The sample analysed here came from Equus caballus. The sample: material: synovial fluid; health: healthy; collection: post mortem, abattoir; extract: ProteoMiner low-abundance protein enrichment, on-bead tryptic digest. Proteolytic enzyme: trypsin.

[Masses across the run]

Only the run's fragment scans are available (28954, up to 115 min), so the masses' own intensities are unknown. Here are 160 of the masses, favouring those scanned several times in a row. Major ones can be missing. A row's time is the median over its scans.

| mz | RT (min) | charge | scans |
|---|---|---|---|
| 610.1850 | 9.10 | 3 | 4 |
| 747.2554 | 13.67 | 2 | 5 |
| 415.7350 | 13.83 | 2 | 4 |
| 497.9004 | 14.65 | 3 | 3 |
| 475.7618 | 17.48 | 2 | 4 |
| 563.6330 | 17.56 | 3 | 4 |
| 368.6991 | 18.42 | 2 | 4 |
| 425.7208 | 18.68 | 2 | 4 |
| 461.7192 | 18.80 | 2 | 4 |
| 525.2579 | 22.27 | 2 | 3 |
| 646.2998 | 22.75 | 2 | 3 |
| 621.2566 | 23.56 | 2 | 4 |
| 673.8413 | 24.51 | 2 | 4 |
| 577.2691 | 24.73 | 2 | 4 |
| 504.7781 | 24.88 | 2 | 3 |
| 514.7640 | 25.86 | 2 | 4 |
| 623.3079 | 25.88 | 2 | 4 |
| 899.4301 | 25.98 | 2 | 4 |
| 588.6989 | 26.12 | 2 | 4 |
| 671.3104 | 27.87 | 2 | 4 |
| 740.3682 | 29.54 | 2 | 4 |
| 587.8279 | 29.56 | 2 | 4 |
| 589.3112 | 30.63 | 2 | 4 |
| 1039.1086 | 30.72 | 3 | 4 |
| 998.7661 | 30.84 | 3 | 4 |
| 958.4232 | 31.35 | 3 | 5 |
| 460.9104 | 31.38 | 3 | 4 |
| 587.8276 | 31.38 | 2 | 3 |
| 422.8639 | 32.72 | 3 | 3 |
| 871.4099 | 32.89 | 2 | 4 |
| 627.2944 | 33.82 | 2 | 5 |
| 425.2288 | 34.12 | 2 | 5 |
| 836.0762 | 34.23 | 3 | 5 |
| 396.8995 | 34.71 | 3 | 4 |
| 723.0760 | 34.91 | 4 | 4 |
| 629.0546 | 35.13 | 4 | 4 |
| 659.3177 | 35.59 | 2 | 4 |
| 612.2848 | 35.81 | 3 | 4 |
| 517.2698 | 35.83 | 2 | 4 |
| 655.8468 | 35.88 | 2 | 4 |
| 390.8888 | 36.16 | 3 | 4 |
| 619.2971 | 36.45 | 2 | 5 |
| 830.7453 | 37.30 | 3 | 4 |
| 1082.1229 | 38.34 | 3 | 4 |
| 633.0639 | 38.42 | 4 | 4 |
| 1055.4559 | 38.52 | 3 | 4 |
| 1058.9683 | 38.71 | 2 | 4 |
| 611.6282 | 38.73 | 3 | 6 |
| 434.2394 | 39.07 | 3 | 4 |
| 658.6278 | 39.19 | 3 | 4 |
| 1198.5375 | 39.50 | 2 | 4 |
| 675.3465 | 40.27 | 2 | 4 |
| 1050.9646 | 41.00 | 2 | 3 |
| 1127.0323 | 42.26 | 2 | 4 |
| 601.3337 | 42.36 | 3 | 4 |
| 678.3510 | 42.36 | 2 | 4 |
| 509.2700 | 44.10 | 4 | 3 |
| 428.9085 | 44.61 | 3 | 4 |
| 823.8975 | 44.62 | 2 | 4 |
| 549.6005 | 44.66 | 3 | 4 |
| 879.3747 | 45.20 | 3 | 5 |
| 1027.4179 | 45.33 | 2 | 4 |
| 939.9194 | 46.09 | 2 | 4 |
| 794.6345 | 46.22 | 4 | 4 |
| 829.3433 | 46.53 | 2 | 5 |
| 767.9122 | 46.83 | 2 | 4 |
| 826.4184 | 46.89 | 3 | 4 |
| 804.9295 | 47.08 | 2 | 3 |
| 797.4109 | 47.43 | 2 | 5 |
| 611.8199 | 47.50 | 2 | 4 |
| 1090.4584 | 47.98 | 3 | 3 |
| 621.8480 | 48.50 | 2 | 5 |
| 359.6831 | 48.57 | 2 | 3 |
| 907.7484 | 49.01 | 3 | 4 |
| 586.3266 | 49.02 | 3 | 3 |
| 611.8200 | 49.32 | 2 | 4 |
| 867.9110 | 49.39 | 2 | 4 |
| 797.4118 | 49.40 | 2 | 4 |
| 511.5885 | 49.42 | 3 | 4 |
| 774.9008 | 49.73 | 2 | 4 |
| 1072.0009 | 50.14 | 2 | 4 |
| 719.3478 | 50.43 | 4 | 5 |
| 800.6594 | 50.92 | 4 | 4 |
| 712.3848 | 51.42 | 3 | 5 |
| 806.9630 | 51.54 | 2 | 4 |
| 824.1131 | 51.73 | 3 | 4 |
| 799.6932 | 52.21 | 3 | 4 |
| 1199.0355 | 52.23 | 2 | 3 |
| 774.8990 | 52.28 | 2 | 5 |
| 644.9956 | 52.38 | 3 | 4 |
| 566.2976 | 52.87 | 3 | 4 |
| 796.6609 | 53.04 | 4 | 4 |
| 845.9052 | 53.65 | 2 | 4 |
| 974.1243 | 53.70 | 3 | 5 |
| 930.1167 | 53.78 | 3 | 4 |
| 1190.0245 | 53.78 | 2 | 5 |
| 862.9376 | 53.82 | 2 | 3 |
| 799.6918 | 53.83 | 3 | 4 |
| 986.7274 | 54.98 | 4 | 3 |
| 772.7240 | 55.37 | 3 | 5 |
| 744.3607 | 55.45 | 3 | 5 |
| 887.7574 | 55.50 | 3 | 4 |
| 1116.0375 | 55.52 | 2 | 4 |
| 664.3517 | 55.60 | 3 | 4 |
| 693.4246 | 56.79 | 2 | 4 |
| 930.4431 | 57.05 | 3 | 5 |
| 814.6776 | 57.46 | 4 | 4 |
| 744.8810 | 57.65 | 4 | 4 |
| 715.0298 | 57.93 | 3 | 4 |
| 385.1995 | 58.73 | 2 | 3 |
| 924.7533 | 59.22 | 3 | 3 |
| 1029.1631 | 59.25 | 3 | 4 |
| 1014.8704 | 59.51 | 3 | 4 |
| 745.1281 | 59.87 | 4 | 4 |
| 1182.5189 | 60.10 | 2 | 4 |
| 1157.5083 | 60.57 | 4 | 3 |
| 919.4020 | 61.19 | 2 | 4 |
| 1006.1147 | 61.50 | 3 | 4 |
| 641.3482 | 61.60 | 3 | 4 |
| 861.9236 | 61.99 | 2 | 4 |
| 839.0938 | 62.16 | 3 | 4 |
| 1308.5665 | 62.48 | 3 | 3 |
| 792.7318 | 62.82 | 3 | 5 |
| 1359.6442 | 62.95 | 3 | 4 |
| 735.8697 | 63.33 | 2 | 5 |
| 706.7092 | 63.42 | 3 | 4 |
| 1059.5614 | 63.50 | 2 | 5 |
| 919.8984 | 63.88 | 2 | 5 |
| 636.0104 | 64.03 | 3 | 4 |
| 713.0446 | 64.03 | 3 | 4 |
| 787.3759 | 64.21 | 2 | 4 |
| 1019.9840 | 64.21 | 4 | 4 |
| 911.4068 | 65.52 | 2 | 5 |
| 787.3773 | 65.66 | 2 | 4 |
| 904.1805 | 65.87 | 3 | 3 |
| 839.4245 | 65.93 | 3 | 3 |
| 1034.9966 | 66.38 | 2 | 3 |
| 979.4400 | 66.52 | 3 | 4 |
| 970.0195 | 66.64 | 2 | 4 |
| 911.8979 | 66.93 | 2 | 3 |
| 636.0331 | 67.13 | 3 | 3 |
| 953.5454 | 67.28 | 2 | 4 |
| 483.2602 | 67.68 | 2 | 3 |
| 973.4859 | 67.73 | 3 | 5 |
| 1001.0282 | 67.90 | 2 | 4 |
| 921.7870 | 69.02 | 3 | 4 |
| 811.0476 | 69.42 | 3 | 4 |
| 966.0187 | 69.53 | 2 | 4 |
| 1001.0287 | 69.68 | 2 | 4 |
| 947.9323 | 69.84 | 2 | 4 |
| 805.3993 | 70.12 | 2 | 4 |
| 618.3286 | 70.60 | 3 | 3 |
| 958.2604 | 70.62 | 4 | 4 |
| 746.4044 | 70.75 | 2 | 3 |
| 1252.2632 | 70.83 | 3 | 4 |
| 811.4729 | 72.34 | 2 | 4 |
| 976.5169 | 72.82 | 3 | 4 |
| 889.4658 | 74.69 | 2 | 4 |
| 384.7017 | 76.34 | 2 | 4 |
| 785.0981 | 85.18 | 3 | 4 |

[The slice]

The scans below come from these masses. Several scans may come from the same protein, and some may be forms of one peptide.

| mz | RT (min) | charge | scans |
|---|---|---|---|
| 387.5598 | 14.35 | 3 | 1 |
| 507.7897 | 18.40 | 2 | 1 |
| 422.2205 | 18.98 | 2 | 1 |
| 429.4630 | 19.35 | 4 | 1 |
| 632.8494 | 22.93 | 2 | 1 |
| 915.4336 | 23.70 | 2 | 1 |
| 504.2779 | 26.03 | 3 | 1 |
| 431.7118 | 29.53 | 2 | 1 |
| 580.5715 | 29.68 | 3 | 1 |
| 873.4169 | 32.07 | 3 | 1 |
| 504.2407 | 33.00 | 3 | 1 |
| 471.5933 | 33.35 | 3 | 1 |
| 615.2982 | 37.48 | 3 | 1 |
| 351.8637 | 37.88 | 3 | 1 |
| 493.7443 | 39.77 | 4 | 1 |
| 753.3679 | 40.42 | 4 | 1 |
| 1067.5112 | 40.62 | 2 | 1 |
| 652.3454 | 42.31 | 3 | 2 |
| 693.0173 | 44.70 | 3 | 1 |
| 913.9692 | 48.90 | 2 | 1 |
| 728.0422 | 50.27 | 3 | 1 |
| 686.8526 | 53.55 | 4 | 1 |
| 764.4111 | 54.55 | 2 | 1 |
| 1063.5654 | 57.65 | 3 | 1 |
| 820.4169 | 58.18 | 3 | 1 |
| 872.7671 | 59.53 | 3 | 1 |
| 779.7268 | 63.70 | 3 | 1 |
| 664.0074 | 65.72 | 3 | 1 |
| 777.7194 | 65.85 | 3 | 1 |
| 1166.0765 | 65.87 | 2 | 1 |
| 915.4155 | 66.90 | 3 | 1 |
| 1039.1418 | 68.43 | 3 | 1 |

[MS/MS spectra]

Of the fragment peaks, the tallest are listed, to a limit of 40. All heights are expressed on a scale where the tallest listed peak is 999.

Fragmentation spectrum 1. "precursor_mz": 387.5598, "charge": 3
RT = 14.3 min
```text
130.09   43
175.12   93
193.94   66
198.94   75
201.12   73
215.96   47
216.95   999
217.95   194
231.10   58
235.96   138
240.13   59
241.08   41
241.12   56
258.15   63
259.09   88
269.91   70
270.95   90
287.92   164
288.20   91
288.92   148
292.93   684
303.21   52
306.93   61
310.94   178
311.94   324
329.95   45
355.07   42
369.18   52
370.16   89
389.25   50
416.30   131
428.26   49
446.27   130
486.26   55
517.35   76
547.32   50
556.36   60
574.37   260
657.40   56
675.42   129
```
Shortlist:
1) KEEVTGTLRK - 99%
Fragment annotation:
- y(5), 574.37
- y(3), 416.30
- y(6), 675.42
- b(3)-17, 370.16
- y(4), 517.35
- b(2), 258.15
- y(5)-18, 556.36
- b(2)-18, 240.13
- b(2)-17, 241.12
- y(6)-18, 657.40
- b(4), 486.26
- b(3)-18, 369.18
- y(2), 303.21
- GTLR internal, 428.26
- y(1)-17, 130.09

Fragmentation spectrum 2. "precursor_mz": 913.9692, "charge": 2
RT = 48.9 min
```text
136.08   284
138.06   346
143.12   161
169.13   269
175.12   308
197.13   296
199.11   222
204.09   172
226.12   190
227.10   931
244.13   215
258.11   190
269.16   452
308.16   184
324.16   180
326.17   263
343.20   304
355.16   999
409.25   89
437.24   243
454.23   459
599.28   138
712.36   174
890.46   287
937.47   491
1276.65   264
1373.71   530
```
Shortlist:
1) VPEQPPELPQLDSQHL - 99%
Fragment annotation:
- PEQ internal, 355.16
- PE internal, 227.10
- y(12), 1373.71
- y(8), 937.47
- b(4), 454.23
- y(2), 269.16
- b(2), 197.13
- b(8), 890.46
- a(2), 169.13
- y(11), 1276.65
- b(3), 326.17
- PPEL internal, 437.24
- PE-28 internal, 199.11
- EQ internal, 258.11
- QP internal, 226.12
- b(3)-18, 308.16
- PPE internal, 324.16
- y(6), 712.36
- y(5), 599.28

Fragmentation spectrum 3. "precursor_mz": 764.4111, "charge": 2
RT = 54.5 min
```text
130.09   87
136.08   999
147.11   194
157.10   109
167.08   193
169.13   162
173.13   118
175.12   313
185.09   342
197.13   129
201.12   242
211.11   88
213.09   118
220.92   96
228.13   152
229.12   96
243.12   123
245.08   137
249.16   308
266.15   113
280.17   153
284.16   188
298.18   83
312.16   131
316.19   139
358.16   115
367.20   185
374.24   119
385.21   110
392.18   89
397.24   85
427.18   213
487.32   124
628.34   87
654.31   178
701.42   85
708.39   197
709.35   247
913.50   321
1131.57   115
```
Shortlist:
1) VPSISMPDVDLNLK - 99%
Fragment annotation:
- y(8), 913.50
- PDVD internal, 427.18
- y(1), 147.11
- b(3), 284.16
- PDVDLN internal, 654.31
- a(2), 169.13
- PSI-18 internal, 280.17
- PDV internal, 312.16
- b(2), 197.13
- y(4), 487.32
- y(3), 374.24
- y(10), 1131.57
- b(3)-18, 266.15
- PSIS internal, 385.21
- y(1)-17, 130.09
- y(6), 701.42
- b(4), 397.24
- PSI internal, 298.18

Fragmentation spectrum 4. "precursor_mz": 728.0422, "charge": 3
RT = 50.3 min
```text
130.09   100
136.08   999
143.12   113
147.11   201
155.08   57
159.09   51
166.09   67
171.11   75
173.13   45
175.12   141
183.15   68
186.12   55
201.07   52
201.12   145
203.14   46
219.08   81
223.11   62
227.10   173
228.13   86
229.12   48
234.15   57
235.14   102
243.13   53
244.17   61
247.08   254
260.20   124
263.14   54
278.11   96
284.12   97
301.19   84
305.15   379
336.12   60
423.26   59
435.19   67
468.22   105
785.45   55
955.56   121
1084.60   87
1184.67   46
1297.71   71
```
Shortlist:
1) MDIEGPEINVEGLEGGLKGPK - 90%
Fragment annotation:
- b(2), 247.08
- y(1), 147.11
- y(10), 955.56
- y(1)-17, 130.09
- EGP internal, 284.12
- y(11), 1084.60
- GGL internal, 228.13
- y(3), 301.19
- a(2), 219.08
- y(13), 1297.71
- y(2), 244.17
- y(8), 785.45

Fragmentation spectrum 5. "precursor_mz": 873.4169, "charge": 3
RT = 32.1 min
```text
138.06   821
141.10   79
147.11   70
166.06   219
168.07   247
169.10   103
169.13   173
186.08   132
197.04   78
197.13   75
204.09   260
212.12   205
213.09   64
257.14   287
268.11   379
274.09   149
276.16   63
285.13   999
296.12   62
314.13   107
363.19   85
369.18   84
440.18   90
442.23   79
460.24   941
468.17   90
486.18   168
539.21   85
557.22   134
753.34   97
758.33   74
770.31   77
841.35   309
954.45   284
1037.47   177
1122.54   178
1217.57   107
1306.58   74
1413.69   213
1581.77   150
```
Shortlist:
1) FHPDTGDAPVPAPVGDQKDVDPSEK - 90%
Fragment annotation:
- b(2), 285.13
- y(4), 460.24
- b(8), 841.35
- a(2), 257.14
- y(13), 1413.69
- b(10), 1037.47
- PV-28 internal, 169.13
- PDTGD internal, 486.18
- y(15), 1581.77
- PDTGDA internal, 557.22
- PDT internal, 314.13
- y(11), 1217.57
- AP internal, 169.10
- y(3), 363.19
- PVGD internal, 369.18
- y(4)-18, 442.23
- AP-28 internal, 141.10
- b(7), 770.31
- PV internal, 197.13
- y(1), 147.11
- PD internal, 213.09
- y(2), 276.16
- PDT-18 internal, 296.12

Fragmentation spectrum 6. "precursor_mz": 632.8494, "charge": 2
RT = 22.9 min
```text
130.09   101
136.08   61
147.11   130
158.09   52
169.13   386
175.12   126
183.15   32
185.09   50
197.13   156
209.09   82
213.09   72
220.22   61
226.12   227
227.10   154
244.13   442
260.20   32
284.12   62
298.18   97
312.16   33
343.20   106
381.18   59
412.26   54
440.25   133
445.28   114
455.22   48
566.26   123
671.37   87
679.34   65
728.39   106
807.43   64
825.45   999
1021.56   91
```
Shortlist:
1) KDPVPGPEGQLK - 99%
Fragment annotation:
- y(8), 825.45
- b(2), 244.13
- PV-28 internal, 169.13
- b(2)-18, 226.12
- PV internal, 197.13
- b(2)-17, 227.10
- b(4), 440.25
- y(1), 147.11
- PGPEGQ internal, 566.26
- y(4), 445.28
- y(7), 728.39
- y(1)-17, 130.09
- y(10), 1021.56
- y(6), 671.37
- DP internal, 213.09
- y(8)-18, 807.43
- GPE internal, 284.12
- PGPE internal, 381.18
- a(4), 412.26
- DP-28 internal, 185.09
- DPV internal, 312.16
- y(2), 260.20

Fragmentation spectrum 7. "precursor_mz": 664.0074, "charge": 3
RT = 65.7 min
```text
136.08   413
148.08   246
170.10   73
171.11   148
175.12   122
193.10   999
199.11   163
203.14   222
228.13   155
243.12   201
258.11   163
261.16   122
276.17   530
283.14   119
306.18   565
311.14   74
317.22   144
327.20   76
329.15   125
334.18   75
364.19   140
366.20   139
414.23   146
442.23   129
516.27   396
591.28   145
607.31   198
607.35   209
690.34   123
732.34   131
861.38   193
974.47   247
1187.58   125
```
Shortlist:
1) [+57.0215]-YLQEVINVLETDGHFR - 75%
2) something unlisted - 25%
Fragment annotation:
- a(1), 193.10
- a(2), 306.18
- Imm-Y, 136.08
- y(4), 516.27
- y(8), 974.47
- y(7), 861.38
- QE internal, 258.11
- IN internal, 228.13
- b(4), 591.28
- y(6), 732.34
- y(10), 1187.58
- b(5), 690.34
- y(1), 175.12
- VIN internal, 327.20
- b(2), 334.18

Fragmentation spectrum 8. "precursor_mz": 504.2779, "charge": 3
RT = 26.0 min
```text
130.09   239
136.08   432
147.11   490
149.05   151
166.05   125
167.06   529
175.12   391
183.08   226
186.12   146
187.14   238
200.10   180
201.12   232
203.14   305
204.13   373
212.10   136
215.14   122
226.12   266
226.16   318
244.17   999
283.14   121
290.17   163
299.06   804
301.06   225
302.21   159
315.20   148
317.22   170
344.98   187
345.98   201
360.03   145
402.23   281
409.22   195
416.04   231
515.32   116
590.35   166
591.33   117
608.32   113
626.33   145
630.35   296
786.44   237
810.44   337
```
Shortlist:
1) GAKPQGSVGVDISAPK - 99%
Fragment annotation:
- y(2), 244.17
- y(1), 147.11
- y(2)-18, 226.16
- y(6), 630.35
- y(4), 402.23
- y(1)-17, 130.09
- y(8), 786.44
- y(3), 315.20
- b(7), 626.33
- PQG internal, 283.14
- y(5), 515.32
- b(7)-18, 608.32

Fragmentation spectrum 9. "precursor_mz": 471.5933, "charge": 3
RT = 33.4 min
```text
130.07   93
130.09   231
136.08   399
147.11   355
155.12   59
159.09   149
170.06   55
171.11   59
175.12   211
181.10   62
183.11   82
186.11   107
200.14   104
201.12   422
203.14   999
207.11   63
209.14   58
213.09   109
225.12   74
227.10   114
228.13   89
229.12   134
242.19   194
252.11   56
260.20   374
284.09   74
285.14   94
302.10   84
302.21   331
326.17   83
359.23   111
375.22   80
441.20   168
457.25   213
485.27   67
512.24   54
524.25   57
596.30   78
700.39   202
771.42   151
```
Shortlist:
1) VEGDLKAPEVDLK - 50%
2) VEGDLKAPEVDIK - 50%
The I/L forms fit the peaks equally well.
Fragment annotation (first sequence):
- a(2), 201.12
- y(2), 260.20
- y(1), 147.11
- y(1)-17, 130.09
- y(6), 700.39
- y(2)-18, 242.19
- PEVD internal, 441.20
- y(7), 771.42
- b(2), 229.12
- EGD internal, 302.10
- PEV internal, 326.17
- y(3), 375.22
- EGD-18 internal, 284.09

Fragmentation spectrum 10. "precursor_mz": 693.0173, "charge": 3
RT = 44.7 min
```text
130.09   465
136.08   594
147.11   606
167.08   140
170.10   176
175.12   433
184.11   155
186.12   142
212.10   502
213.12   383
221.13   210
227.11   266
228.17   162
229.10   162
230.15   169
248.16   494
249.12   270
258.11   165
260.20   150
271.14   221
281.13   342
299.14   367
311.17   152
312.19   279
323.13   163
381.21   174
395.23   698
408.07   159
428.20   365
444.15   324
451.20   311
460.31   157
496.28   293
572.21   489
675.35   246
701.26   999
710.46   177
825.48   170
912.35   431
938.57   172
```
Shortlist:
1) M[+15.9949]D[-18.0106]AQQEPNVQLDHLSLLK - 80%
2) something unlisted - 20%
Fragment annotation:
- b(6), 701.26
- y(1), 147.11
- b(5), 572.21
- y(1)-17, 130.09
- b(8), 912.35
- b(4), 444.15
- y(6), 710.46
- y(8), 938.57
- y(7), 825.48
- y(4), 460.31
- PNV internal, 311.17
- y(2), 260.20

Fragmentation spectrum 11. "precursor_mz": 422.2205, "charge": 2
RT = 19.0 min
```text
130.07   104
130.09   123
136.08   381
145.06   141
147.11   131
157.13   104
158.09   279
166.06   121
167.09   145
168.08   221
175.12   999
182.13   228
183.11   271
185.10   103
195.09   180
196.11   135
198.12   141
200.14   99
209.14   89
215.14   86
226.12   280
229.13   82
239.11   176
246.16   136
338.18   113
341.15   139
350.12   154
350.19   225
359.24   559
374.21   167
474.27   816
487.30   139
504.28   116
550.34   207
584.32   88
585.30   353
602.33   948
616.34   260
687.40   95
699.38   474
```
Shortlist:
1) GSPQDLAR - 99%
Fragment annotation:
- y(1), 175.12
- y(5), 602.33
- y(4), 474.27
- y(3), 359.24
- y(6), 699.38
- y(5)-17, 585.30
- PQ internal, 226.12
- y(1)-17, 158.09
- y(6)^2, 350.19
- b(2), 145.06
- PQ-28 internal, 198.12
- PQD internal, 341.15
- y(2), 246.16
- y(5)-18, 584.32
- y(2)-17, 229.13

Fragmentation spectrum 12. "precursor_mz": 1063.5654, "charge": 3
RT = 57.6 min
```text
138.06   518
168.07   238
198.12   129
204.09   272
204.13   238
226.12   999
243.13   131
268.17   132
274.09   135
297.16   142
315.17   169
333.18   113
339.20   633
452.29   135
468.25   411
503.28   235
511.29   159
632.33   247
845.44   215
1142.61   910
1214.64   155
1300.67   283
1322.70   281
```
Shortlist:
1) DSKPGLAIGGNIQAPQLEVSAPSLNVEGIEGK - 90%
Fragment annotation:
- y(11), 1142.61
- PQL internal, 339.20
- PQLE internal, 468.25
- y(13), 1300.67
- b(14), 1322.70
- y(6), 632.33
- y(2), 204.13
- y(5), 503.28
- y(8), 845.44
- y(3)-18, 315.17
- PSLNV internal, 511.29
- QAP internal, 297.16
- PGLAI internal, 452.29
- PGL internal, 268.17
- y(3), 333.18

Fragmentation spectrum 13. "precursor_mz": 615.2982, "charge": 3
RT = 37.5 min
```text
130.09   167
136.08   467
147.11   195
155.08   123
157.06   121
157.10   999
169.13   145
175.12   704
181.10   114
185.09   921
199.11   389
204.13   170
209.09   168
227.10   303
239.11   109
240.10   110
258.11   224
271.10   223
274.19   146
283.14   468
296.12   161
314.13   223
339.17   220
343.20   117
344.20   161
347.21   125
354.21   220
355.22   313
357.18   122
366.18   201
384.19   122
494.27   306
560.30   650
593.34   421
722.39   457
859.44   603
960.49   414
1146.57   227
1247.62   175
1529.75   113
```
Shortlist:
1) SPEPGQTWTHEVFTAR via the M+1 peak - 99%
Fragment annotation:
- a(2), 157.10
- b(2), 185.09
- y(1), 175.12
- y(7), 859.44
- PGQ internal, 283.14
- y(6), 722.39
- y(5), 593.34
- y(8), 960.49
- PE-28 internal, 199.11
- y(4), 494.27
- PE internal, 227.10
- y(9), 1146.57
- b(3), 314.13
- HEV internal, 366.18
- y(10), 1247.62
- PE-18 internal, 209.09
- b(3)-18, 296.12
- y(3), 347.21
- PG internal, 155.08
- PGQT internal, 384.19
- y(13), 1529.75
- TH internal, 239.11

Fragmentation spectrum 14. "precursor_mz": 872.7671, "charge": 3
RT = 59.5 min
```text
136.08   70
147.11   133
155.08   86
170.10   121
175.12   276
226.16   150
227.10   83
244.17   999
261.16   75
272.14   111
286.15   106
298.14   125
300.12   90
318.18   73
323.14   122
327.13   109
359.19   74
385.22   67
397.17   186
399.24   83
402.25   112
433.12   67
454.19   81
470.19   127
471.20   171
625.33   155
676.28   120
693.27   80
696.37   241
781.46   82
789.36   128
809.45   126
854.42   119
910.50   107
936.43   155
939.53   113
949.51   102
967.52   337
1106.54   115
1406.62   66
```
Shortlist:
1) ERIPEALTGPPSDFGLFLSDDDPK - 99%
Fragment annotation:
- y(2), 244.17
- b(9), 967.52
- b(6), 696.37
- PPSD internal, 397.17
- y(8), 936.43
- b(5), 625.33
- y(2)-18, 226.16
- y(1), 147.11
- y(7), 789.36
- b(7), 809.45
- PEA internal, 298.14
- y(6), 676.28
- y(10), 1106.54
- a(9), 939.53
- b(8), 910.50
- b(2), 286.15
- b(9)-18, 949.51
- PSD internal, 300.12
- GP internal, 155.08
- b(3), 399.24
- PE internal, 227.10
- a(7), 781.46
- LF internal, 261.16
- y(3), 359.19
- FGL internal, 318.18
- SDDD internal, 433.12

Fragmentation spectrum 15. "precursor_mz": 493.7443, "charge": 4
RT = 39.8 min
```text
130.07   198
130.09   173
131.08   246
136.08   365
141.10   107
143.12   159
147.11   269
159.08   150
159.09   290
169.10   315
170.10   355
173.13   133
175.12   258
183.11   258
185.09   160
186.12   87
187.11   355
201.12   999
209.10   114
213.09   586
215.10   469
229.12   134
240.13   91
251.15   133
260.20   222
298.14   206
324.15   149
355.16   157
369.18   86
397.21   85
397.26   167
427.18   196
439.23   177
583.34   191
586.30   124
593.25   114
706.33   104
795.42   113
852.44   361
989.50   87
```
Shortlist:
1) VDISAPDVDAHGPDWHLK - 90%
Fragment annotation:
- b(2), 215.10
- y(7), 852.44
- a(2), 187.11
- Imm-W, 159.09
- y(1), 147.11
- y(2), 260.20
- PDVD internal, 427.18
- y(4), 583.34
- y(1)-17, 130.09
- y(3), 397.26
- y(6), 795.42
- y(8), 989.50
- b(4)-18, 397.21

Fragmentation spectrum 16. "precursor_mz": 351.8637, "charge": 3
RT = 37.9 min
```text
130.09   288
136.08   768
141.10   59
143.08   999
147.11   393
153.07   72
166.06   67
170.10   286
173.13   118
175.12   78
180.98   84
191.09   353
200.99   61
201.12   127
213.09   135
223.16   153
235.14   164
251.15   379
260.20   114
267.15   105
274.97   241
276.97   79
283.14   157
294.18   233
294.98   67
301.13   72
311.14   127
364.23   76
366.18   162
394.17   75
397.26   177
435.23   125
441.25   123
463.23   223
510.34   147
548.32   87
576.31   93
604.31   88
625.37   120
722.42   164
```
Shortlist:
1) ISMPDIHLK - 99%
Fragment annotation:
- y(1), 147.11
- y(1)-17, 130.09
- PDIH internal, 463.23
- y(3), 397.26
- y(6), 722.42
- DIH internal, 366.18
- y(4), 510.34
- b(2), 201.12
- y(5), 625.37
- a(2), 173.13
- y(2), 260.20
- PDIHL internal, 576.31
- IHL internal, 364.23

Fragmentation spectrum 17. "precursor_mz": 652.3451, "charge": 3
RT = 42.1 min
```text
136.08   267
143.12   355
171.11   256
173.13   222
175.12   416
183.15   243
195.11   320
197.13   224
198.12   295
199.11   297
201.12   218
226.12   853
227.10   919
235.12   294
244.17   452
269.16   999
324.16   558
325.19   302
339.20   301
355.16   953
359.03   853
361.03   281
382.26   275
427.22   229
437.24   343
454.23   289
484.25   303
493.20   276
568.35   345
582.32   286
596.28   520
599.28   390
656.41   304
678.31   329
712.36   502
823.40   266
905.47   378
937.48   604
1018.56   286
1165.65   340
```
Relative to scan 2, this peptide measures about 128.09 Da heavier. The peaks in common include that scan's y(2), y(5), y(6) and y(8). Shifted by that mass: scan 2's b(4) to 582.32 (b(5) here), b(8) to 1018.56 (b(9) here).
Shortlist:
1) KVPEQPPELPQLDSQHL - 90%
Fragment annotation:
- y(2), 269.16
- PEQ internal, 355.16
- y(8), 937.48
- PPE internal, 324.16
- y(6), 712.36
- y(5), 599.28
- b(8), 905.47
- b(4)-17, 437.24
- PEQPPE internal, 678.31
- y(4), 484.25
- LPQ internal, 339.20
- VPEQ internal, 454.23
- b(5), 582.32
- b(9), 1018.56
- y(7)-17, 823.40

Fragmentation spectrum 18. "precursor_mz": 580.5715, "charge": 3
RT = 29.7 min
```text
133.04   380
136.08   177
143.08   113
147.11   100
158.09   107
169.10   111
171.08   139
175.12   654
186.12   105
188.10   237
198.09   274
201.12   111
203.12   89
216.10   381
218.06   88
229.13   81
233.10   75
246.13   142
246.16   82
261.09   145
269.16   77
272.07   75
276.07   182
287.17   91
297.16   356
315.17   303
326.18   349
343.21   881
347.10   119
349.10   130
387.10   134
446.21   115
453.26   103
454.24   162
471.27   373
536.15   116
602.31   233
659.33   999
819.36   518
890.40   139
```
Shortlist:
1) NTVMEC[+57.0215]DAC[+57.0215]GMQPAR - 99%
Fragment annotation:
- y(6), 659.33
- y(3), 343.21
- y(1), 175.12
- y(7), 819.36
- b(2), 216.10
- Imm-C(cam), 133.04
- y(4), 471.27
- b(3)-18, 297.16
- y(3)-17, 326.18
- b(3), 315.17
- b(2)-18, 198.09
- a(2), 188.10
- y(5), 602.31
- C[+57.0215]D internal, 276.07
- y(4)-17, 454.24
- ME internal, 261.09
- y(8), 890.40
- C[+57.0215]GM internal, 349.10
- C[+57.0215]DA internal, 347.10
- MEC[+57.0215]D internal, 536.15
- b(4), 446.21
- TV internal, 201.12
- PA internal, 169.10
- y(1)-17, 158.09
- y(4)-18, 453.26
- a(3), 287.17
- C[+57.0215]G internal, 218.06
- y(2), 246.16
- y(2)-17, 229.13
- ME-28 internal, 233.10

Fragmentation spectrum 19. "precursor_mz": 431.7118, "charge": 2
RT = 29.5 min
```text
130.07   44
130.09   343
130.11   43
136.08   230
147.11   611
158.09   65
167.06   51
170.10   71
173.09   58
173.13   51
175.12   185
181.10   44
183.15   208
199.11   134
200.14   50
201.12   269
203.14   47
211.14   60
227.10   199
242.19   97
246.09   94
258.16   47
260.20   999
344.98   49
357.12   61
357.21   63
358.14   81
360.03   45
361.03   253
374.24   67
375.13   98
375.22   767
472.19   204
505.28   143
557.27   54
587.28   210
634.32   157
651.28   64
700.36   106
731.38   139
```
Shortlist:
1) MPEMNLK - 50%
2) MPEMNIK - 50%
The I/L forms fit the peaks equally well.
Fragment annotation (first sequence):
- y(2), 260.20
- y(1), 147.11
- y(1)-17, 130.09
- PEMN internal, 472.19
- y(5), 634.32
- y(4), 505.28
- y(6), 731.38
- EMN internal, 375.13
- y(2)-18, 242.19
- b(3), 358.14
- y(3), 374.24
- y(3)-17, 357.21
- EMN-18 internal, 357.12

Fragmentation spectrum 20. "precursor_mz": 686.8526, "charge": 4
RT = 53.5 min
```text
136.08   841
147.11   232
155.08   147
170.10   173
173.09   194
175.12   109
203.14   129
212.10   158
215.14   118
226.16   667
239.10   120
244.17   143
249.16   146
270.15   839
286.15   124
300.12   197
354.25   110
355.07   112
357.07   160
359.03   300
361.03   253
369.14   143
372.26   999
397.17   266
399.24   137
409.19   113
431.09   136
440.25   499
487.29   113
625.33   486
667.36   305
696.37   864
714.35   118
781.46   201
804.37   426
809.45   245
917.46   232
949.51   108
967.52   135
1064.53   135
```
Compared with scan 14, this peptide measures about 128.10 Da heavier. The peaks in common include that scan's b(2), b(3), b(5), b(6), b(7), b(9) and y(1). Moved by the same mass: scan 14's y(2) to 372.26 (y(3) here), y(3) to 487.29 (y(4) here), y(6) to 804.37 (y(7) here), y(7) to 917.46 (y(8) here), y(8) to 1064.53 (y(9) here).
Shortlist:
1) ERIPEALTGPPSDFGLFLSDDDPKK - 99%
Fragment annotation:
- y(3), 372.26
- b(6), 696.37
- b(5), 625.33
- y(7), 804.37
- PPSD internal, 397.17
- b(7), 809.45
- y(8), 917.46
- y(1), 147.11
- a(7), 781.46
- PSD internal, 300.12
- b(3), 399.24
- b(9), 967.52
- y(9), 1064.53
- b(2), 286.15
- y(4), 487.29
- y(3)-18, 354.25
- b(9)-18, 949.51

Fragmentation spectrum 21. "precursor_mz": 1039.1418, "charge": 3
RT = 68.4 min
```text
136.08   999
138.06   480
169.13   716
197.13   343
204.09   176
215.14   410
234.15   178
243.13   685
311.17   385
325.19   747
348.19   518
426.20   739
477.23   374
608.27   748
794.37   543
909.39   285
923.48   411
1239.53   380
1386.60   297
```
Shortlist:
1) ELLENPVQPVNDMSYFGC[+57.0215]LDSVMENSK - 90%
Fragment annotation:
- Imm-Y, 136.08
- y(5), 608.27
- PVQ internal, 325.19
- PVND internal, 426.20
- PV-28 internal, 169.13
- b(2), 243.13
- y(7), 794.37
- y(3), 348.19
- b(8), 923.48
- a(2), 215.14
- NPV internal, 311.17
- y(11), 1239.53
- y(4), 477.23
- PV internal, 197.13
- y(12), 1386.60
- y(8), 909.39
- y(2), 234.15

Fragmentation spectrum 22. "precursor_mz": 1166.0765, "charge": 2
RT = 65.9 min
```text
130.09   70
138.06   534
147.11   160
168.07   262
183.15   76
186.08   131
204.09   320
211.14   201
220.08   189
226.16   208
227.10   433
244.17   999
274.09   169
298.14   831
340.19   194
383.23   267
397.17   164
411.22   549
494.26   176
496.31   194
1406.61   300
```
Compared with scan 14, this peptide measures about 285.14 Da lighter. Shared peaks include that scan's y(1) and y(2). Moved by the same mass: that scan's b(5) to 340.19 (b(3) here), b(6) to 411.22 (b(4) here).
Shortlist:
1) IPEALTGPPSDFGLFLSDDDPK - 60%
2) something unlisted - 40%
Fragment annotation:
- y(2), 244.17
- PEA internal, 298.14
- b(4), 411.22
- a(4), 383.23
- y(2)-18, 226.16
- b(2), 211.14
- b(3), 340.19
- PPSD internal, 397.17
- y(1), 147.11
- a(2), 183.15
- y(1)-17, 130.09

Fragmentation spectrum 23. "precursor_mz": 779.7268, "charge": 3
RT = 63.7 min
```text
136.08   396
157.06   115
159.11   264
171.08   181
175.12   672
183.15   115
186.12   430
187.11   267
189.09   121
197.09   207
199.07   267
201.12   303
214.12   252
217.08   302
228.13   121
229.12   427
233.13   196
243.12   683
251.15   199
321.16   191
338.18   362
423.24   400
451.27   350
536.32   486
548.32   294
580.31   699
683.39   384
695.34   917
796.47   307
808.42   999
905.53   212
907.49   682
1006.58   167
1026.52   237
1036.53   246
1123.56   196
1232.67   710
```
Shortlist:
1) SVVHLFIDDTSSEVLDELYR - 99%
Fragment annotation:
- y(6), 808.42
- y(5), 695.34
- y(4), 580.31
- y(7), 907.49
- y(1), 175.12
- b(5), 536.32
- ID internal, 229.12
- b(4), 423.24
- Imm-Y, 136.08
- b(6), 683.39
- y(2), 338.18
- y(3), 451.27
- b(7), 796.47
- ID-28 internal, 201.12
- DT internal, 217.08
- DT-18 internal, 199.07
- b(2), 187.11
- a(2), 159.11
- y(8), 1036.53
- b(9), 1026.52
- HL internal, 251.15
- y(9), 1123.56
- y(2)-17, 321.16
- TS-18 internal, 171.08
- TS internal, 189.09

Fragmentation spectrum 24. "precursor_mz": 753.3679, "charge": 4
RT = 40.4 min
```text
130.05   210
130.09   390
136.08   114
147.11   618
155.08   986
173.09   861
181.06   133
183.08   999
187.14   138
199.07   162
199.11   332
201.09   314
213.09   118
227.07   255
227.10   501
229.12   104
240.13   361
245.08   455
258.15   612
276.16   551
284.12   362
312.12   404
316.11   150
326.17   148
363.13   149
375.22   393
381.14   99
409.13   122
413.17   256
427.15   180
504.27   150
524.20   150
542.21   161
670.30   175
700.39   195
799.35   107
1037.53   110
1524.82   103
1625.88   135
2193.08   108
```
Shortlist:
1) EAEDPEGEEKEAATLESERPLPVEVEK - 90%
Fragment annotation:
- b(2)-18, 183.08
- a(2), 173.09
- y(1), 147.11
- y(2)-18, 258.15
- y(2), 276.16
- PE internal, 227.10
- ED internal, 245.08
- b(3)-18, 312.12
- y(3), 375.22
- y(1)-17, 130.09
- PEG internal, 284.12
- PE-28 internal, 199.11
- b(2), 201.09
- AEDP internal, 413.17
- ED-18 internal, 227.07
- y(6), 700.39
- b(4)-18, 427.15
- PEGEEK internal, 670.30
- b(5), 542.21
- b(5)-18, 524.20
- y(4), 504.27
- AED internal, 316.11
- PVE internal, 326.17
- y(14), 1625.88
- DP internal, 213.09
- VE internal, 229.12
- y(13), 1524.82

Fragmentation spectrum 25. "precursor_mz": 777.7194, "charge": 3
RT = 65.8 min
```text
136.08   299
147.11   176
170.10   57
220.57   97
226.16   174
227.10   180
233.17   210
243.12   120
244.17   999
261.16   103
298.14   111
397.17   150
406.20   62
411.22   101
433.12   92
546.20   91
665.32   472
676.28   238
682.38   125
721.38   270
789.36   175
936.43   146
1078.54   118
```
Compared with scan 14, the neutral mass is about 285.14 Da lighter. Shared peaks include that scan's y(1), y(2), y(6), y(7) and y(8). Shifted by that mass: scan 14's b(6) to 411.22 (b(4) here), b(9) to 682.38 (b(7) here).
Shortlist:
1) IPEALTGPPSDFGLFLSDDDPK - 90%
Fragment annotation:
- y(2), 244.17
- y(6), 676.28
- LF-28 internal, 233.17
- PE internal, 227.10
- y(1), 147.11
- y(7), 789.36
- y(2)-18, 226.16
- PPSD internal, 397.17
- y(8), 936.43
- b(7), 682.38
- b(11), 1078.54
- PEA internal, 298.14
- LF internal, 261.16
- b(4), 411.22
- SDDD internal, 433.12

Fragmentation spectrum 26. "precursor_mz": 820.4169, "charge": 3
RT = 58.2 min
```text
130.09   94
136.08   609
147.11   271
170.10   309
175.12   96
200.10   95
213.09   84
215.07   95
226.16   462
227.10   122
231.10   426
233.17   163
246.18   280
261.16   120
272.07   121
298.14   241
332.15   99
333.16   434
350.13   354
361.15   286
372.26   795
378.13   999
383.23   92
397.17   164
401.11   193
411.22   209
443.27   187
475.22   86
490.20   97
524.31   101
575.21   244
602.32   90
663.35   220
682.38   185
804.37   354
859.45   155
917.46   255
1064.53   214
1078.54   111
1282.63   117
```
Relative to scan 25, the neutral mass is about 128.09 Da heavier. Recurring here: that scan's b(4), b(7), b(11) and y(1). Moved by the same mass: scan 25's y(2) to 372.26 (y(3) here), y(6) to 804.37 (y(7) here), y(7) to 917.46 (y(8) here), y(8) to 1064.53 (y(9) here).
Shortlist:
1) IPEALTGPPSDFGLFLSDDDPKK - 99%
Fragment annotation:
- y(3), 372.26
- y(7), 804.37
- SDF internal, 350.13
- y(1), 147.11
- y(8), 917.46
- PEA internal, 298.14
- y(9), 1064.53
- b(4), 411.22
- b(7), 682.38
- PPSD internal, 397.17
- b(13), 1282.63
- b(11), 1078.54
- b(5), 524.31
- y(1)-17, 130.09
- a(4), 383.23
- y(5), 602.32

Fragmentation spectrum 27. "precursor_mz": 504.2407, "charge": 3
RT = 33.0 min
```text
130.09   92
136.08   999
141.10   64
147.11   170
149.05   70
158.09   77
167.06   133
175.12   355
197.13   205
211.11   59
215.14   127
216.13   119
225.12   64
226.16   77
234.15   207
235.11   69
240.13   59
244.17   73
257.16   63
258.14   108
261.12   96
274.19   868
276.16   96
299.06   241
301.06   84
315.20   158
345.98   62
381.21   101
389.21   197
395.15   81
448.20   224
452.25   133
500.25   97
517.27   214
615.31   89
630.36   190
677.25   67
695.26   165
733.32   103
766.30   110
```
Shortlist:
1) ELQETNAALQDVR and an aluminium ion in place of three protons (+23.958 Da), position not fixed by the fragments - 90%
Fragment annotation:
- y(2), 274.19
- y(1), 175.12
- y(4), 517.27
- y(3), 389.21
- y(5), 630.36
- y(4)-17, 500.25
- b(3), 395.15
- y(1)-17, 158.09
- y(2)-17, 257.16

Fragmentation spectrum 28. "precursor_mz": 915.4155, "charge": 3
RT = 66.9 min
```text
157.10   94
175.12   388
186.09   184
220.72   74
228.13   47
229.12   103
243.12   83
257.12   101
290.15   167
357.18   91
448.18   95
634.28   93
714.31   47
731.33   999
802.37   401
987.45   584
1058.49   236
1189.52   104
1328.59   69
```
Shortlist:
1) FGQDFNTFLEAGVEMAGQAPSQEDR - 90%
Fragment annotation:
- y(6), 731.33
- y(9), 987.45
- y(7), 802.37
- y(1), 175.12
- y(10), 1058.49
- GQ internal, 186.09
- y(2), 290.15
- y(11), 1189.52
- VE internal, 229.12
- AGQ internal, 257.12
- b(4), 448.18
- GV internal, 157.10
- y(5), 634.28
- EAGV internal, 357.18
- y(6)-17, 714.31
- AGV internal, 228.13

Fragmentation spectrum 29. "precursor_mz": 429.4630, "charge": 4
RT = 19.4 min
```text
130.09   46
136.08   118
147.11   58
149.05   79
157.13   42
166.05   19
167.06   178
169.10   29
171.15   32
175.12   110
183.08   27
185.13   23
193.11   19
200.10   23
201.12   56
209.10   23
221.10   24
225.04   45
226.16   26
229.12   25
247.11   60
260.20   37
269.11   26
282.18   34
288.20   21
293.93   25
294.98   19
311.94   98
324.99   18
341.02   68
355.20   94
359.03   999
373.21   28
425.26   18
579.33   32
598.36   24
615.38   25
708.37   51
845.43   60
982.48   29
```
Shortlist:
1) LAQYDAAHHEEFKR - 90%
Fragment annotation:
- Imm-Y, 136.08
- y(1), 175.12
- y(6), 845.43
- y(5), 708.37
- a(2), 157.13
- y(4), 579.33
- y(7), 982.48
- b(2), 185.13

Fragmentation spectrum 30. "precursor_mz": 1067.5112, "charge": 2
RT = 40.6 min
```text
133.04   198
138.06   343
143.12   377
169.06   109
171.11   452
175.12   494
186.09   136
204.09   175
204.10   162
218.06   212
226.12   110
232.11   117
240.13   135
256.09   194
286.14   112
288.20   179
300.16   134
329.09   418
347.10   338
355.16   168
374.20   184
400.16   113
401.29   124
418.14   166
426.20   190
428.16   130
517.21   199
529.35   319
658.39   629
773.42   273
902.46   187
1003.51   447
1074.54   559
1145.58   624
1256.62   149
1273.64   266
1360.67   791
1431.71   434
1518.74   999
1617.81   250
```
Shortlist:
1) AVEGC[+57.0215]VSASQAATEDEQLLR - 99%
Fragment annotation:
- y(14), 1518.74
- y(12), 1360.67
- y(5), 658.39
- y(10), 1145.58
- y(9), 1074.54
- y(1), 175.12
- b(2), 171.11
- y(8), 1003.51
- y(13), 1431.71
- EGC[+57.0215]-18 internal, 329.09
- a(2), 143.12
- EGC[+57.0215] internal, 347.10
- y(4), 529.35
- y(6), 773.42
- y(11), 1273.64
- y(15), 1617.81
- GC[+57.0215] internal, 218.06
- b(5), 517.21
- Imm-C(cam), 133.04
- y(7), 902.46
- y(2), 288.20
- y(11)-17, 1256.62
- b(3), 300.16
- y(3), 401.29
- VEG internal, 286.14

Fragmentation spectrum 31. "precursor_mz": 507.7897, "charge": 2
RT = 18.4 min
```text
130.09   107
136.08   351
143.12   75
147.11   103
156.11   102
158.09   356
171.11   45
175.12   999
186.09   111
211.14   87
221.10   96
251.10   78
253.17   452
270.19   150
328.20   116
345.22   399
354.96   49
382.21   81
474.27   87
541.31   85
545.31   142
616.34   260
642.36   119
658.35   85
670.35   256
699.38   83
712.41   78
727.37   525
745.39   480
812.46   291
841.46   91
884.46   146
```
Shortlist:
1) LREAAEGLR - 99%
Fragment annotation:
- y(1), 175.12
- b(7), 727.37
- y(7), 745.39
- b(2)-17, 253.17
- y(3), 345.22
- y(1)-17, 158.09
- y(6), 616.34
- b(6), 670.35
- b(2), 270.19
- y(8)-17, 884.46
- y(5), 545.31
- a(6), 642.36
- y(3)-17, 328.20
- y(4), 474.27
- b(5), 541.31
- a(7), 699.38
- b(3)-17, 382.21
- GL-28 internal, 143.12
- GL internal, 171.11

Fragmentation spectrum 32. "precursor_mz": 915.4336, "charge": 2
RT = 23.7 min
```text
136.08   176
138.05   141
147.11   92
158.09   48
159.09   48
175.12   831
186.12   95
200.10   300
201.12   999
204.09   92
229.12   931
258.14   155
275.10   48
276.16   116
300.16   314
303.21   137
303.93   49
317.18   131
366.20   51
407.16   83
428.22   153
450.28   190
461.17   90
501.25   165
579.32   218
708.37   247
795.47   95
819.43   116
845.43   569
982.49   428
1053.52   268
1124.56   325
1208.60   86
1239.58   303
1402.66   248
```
Relative to scan 29, this peptide measures about 115.03 Da heavier. Shared peaks include that scan's y(1), y(4), y(5), y(6) and y(7). Moved by the same mass: that scan's b(2) to 300.16 (b(3) here).
Shortlist:
1) DLAQYDAAHHEEFKR - 99%
Fragment annotation:
- a(2), 201.12
- b(2), 229.12
- y(1), 175.12
- y(6), 845.43
- y(7), 982.49
- y(9), 1124.56
- b(3), 300.16
- y(10), 1239.58
- AQ internal, 200.10
- y(8), 1053.52
- y(11), 1402.66
- y(5), 708.37
- y(4), 579.32
- y(3), 450.28
- Imm-Y, 136.08
- b(4), 428.22
- y(2), 303.21
- QYD internal, 407.16
- y(1)-17, 158.09

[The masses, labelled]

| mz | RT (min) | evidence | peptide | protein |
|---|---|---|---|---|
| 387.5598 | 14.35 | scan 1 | KEEVTGTLRK | TLN1 |
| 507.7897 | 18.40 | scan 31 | LREAAEGLR | TLN1 |
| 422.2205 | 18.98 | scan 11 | GSPQDLAR | TLN1 |
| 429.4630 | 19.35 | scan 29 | LAQYDAAHHEEFKR | NUCB1 |
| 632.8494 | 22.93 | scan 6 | KDPVPGPEGQLK | NUCB1 |
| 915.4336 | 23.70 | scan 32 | DLAQYDAAHHEEFKR | NUCB1 |
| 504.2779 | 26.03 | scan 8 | GAKPQGSVGVDISAPK | AHNAK |
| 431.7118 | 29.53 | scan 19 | MPEMNLK (I or L uncertain) | AHNAK |
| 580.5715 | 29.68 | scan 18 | NTVMEC[+57.0215]DAC[+57.0215]GMQPAR | COMP |
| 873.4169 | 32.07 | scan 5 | FHPDTGDAPVPAPVGDQKDVDPSEK | NUCB1 |
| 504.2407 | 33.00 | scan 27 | ELQETNAALQDVR plus an aluminium ion in place of three protons (+23.958 Da), site not determined | COMP |
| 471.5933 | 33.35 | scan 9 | VEGDLKAPEVDLK (I or L uncertain) | AHNAK |
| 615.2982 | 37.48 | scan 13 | SPEPGQTWTHEVFTAR via the M+1 peak | AHNAK |
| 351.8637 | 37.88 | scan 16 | ISMPDIHLK | AHNAK |
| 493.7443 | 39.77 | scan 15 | VDISAPDVDAHGPDWHLK | AHNAK |
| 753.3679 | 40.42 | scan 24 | EAEDPEGEEKEAATLESERPLPVEVEK | HDGF |
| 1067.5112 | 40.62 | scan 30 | AVEGC[+57.0215]VSASQAATEDEQLLR | TLN1 |
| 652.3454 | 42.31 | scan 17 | KVPEQPPELPQLDSQHL | NUCB1 |
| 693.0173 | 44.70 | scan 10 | M[+15.9949]D[-18.0106]AQQEPNVQLDHLSLLK (uncertain) | NUCB1, if the peptide is right |
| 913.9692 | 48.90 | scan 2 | VPEQPPELPQLDSQHL | NUCB1 |
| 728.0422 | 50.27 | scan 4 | MDIEGPEINVEGLEGGLKGPK | AHNAK |
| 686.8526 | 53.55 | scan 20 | ERIPEALTGPPSDFGLFLSDDDPKK | TLN1 |
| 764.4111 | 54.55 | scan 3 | VPSISMPDVDLNLK | AHNAK |
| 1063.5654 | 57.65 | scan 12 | DSKPGLAIGGNIQAPQLEVSAPSLNVEGIEGK | AHNAK |
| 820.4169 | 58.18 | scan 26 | IPEALTGPPSDFGLFLSDDDPKK | TLN1 |
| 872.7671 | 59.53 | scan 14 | ERIPEALTGPPSDFGLFLSDDDPK | TLN1 |
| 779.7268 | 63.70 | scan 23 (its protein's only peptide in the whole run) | SVVHLFIDDTSSEVLDELYR | TNFAIP8L2 (rests on one peptide) |
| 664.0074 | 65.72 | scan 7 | [+57.0215]-YLQEVINVLETDGHFR (uncertain) | NUCB1, if the peptide is right |
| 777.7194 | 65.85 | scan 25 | IPEALTGPPSDFGLFLSDDDPK | TLN1 |
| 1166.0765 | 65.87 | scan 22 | IPEALTGPPSDFGLFLSDDDPK (uncertain) | TLN1, if the peptide is right |
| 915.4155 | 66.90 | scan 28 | FGQDFNTFLEAGVEMAGQAPSQEDR | TLN1 |
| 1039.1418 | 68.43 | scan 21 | ELLENPVQPVNDMSYFGC[+57.0215]LDSVMENSK | TLN1 |

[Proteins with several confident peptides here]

- Scans 1, 11, 14, 20, 21, 25, 26, 28, 30 and 31: 10 peptides of Talin 1 (TLN1, A0A9L0T6A2). These scans cover residues 34-58, 138-147, 746-765, 890-898, 1262-1269, 1274-1298 and 1375-1401 of its 2644 residues. Scan 22 may belong here too.
- Scans 2, 5, 6, 17, 29 and 32: 6 peptides of Nucleobindin-1 (NUCB1, A0A3Q2KN19). These scans cover residues 181-195 and 424-477 of its 477 residues. Scans 7 and 10 may belong here too.
- Scans 3, 4, 8, 9, 12, 13, 15, 16 and 19: 9 peptides of AHNAK nucleoprotein (AHNAK, A0A3Q2HJF2). These scans cover residues 94-109, 338-369, 388-403, 808-814, 1364-1381, 1920-1928, 2446-2459, 2721-2733 and 3499-3519 of its 5885 residues.
- Scans 18 and 27: 2 peptides of Cartilage oligomeric matrix protein (COMP, F6U3D3). These scans cover residues 42-54 and 69-83 of its 761 residues.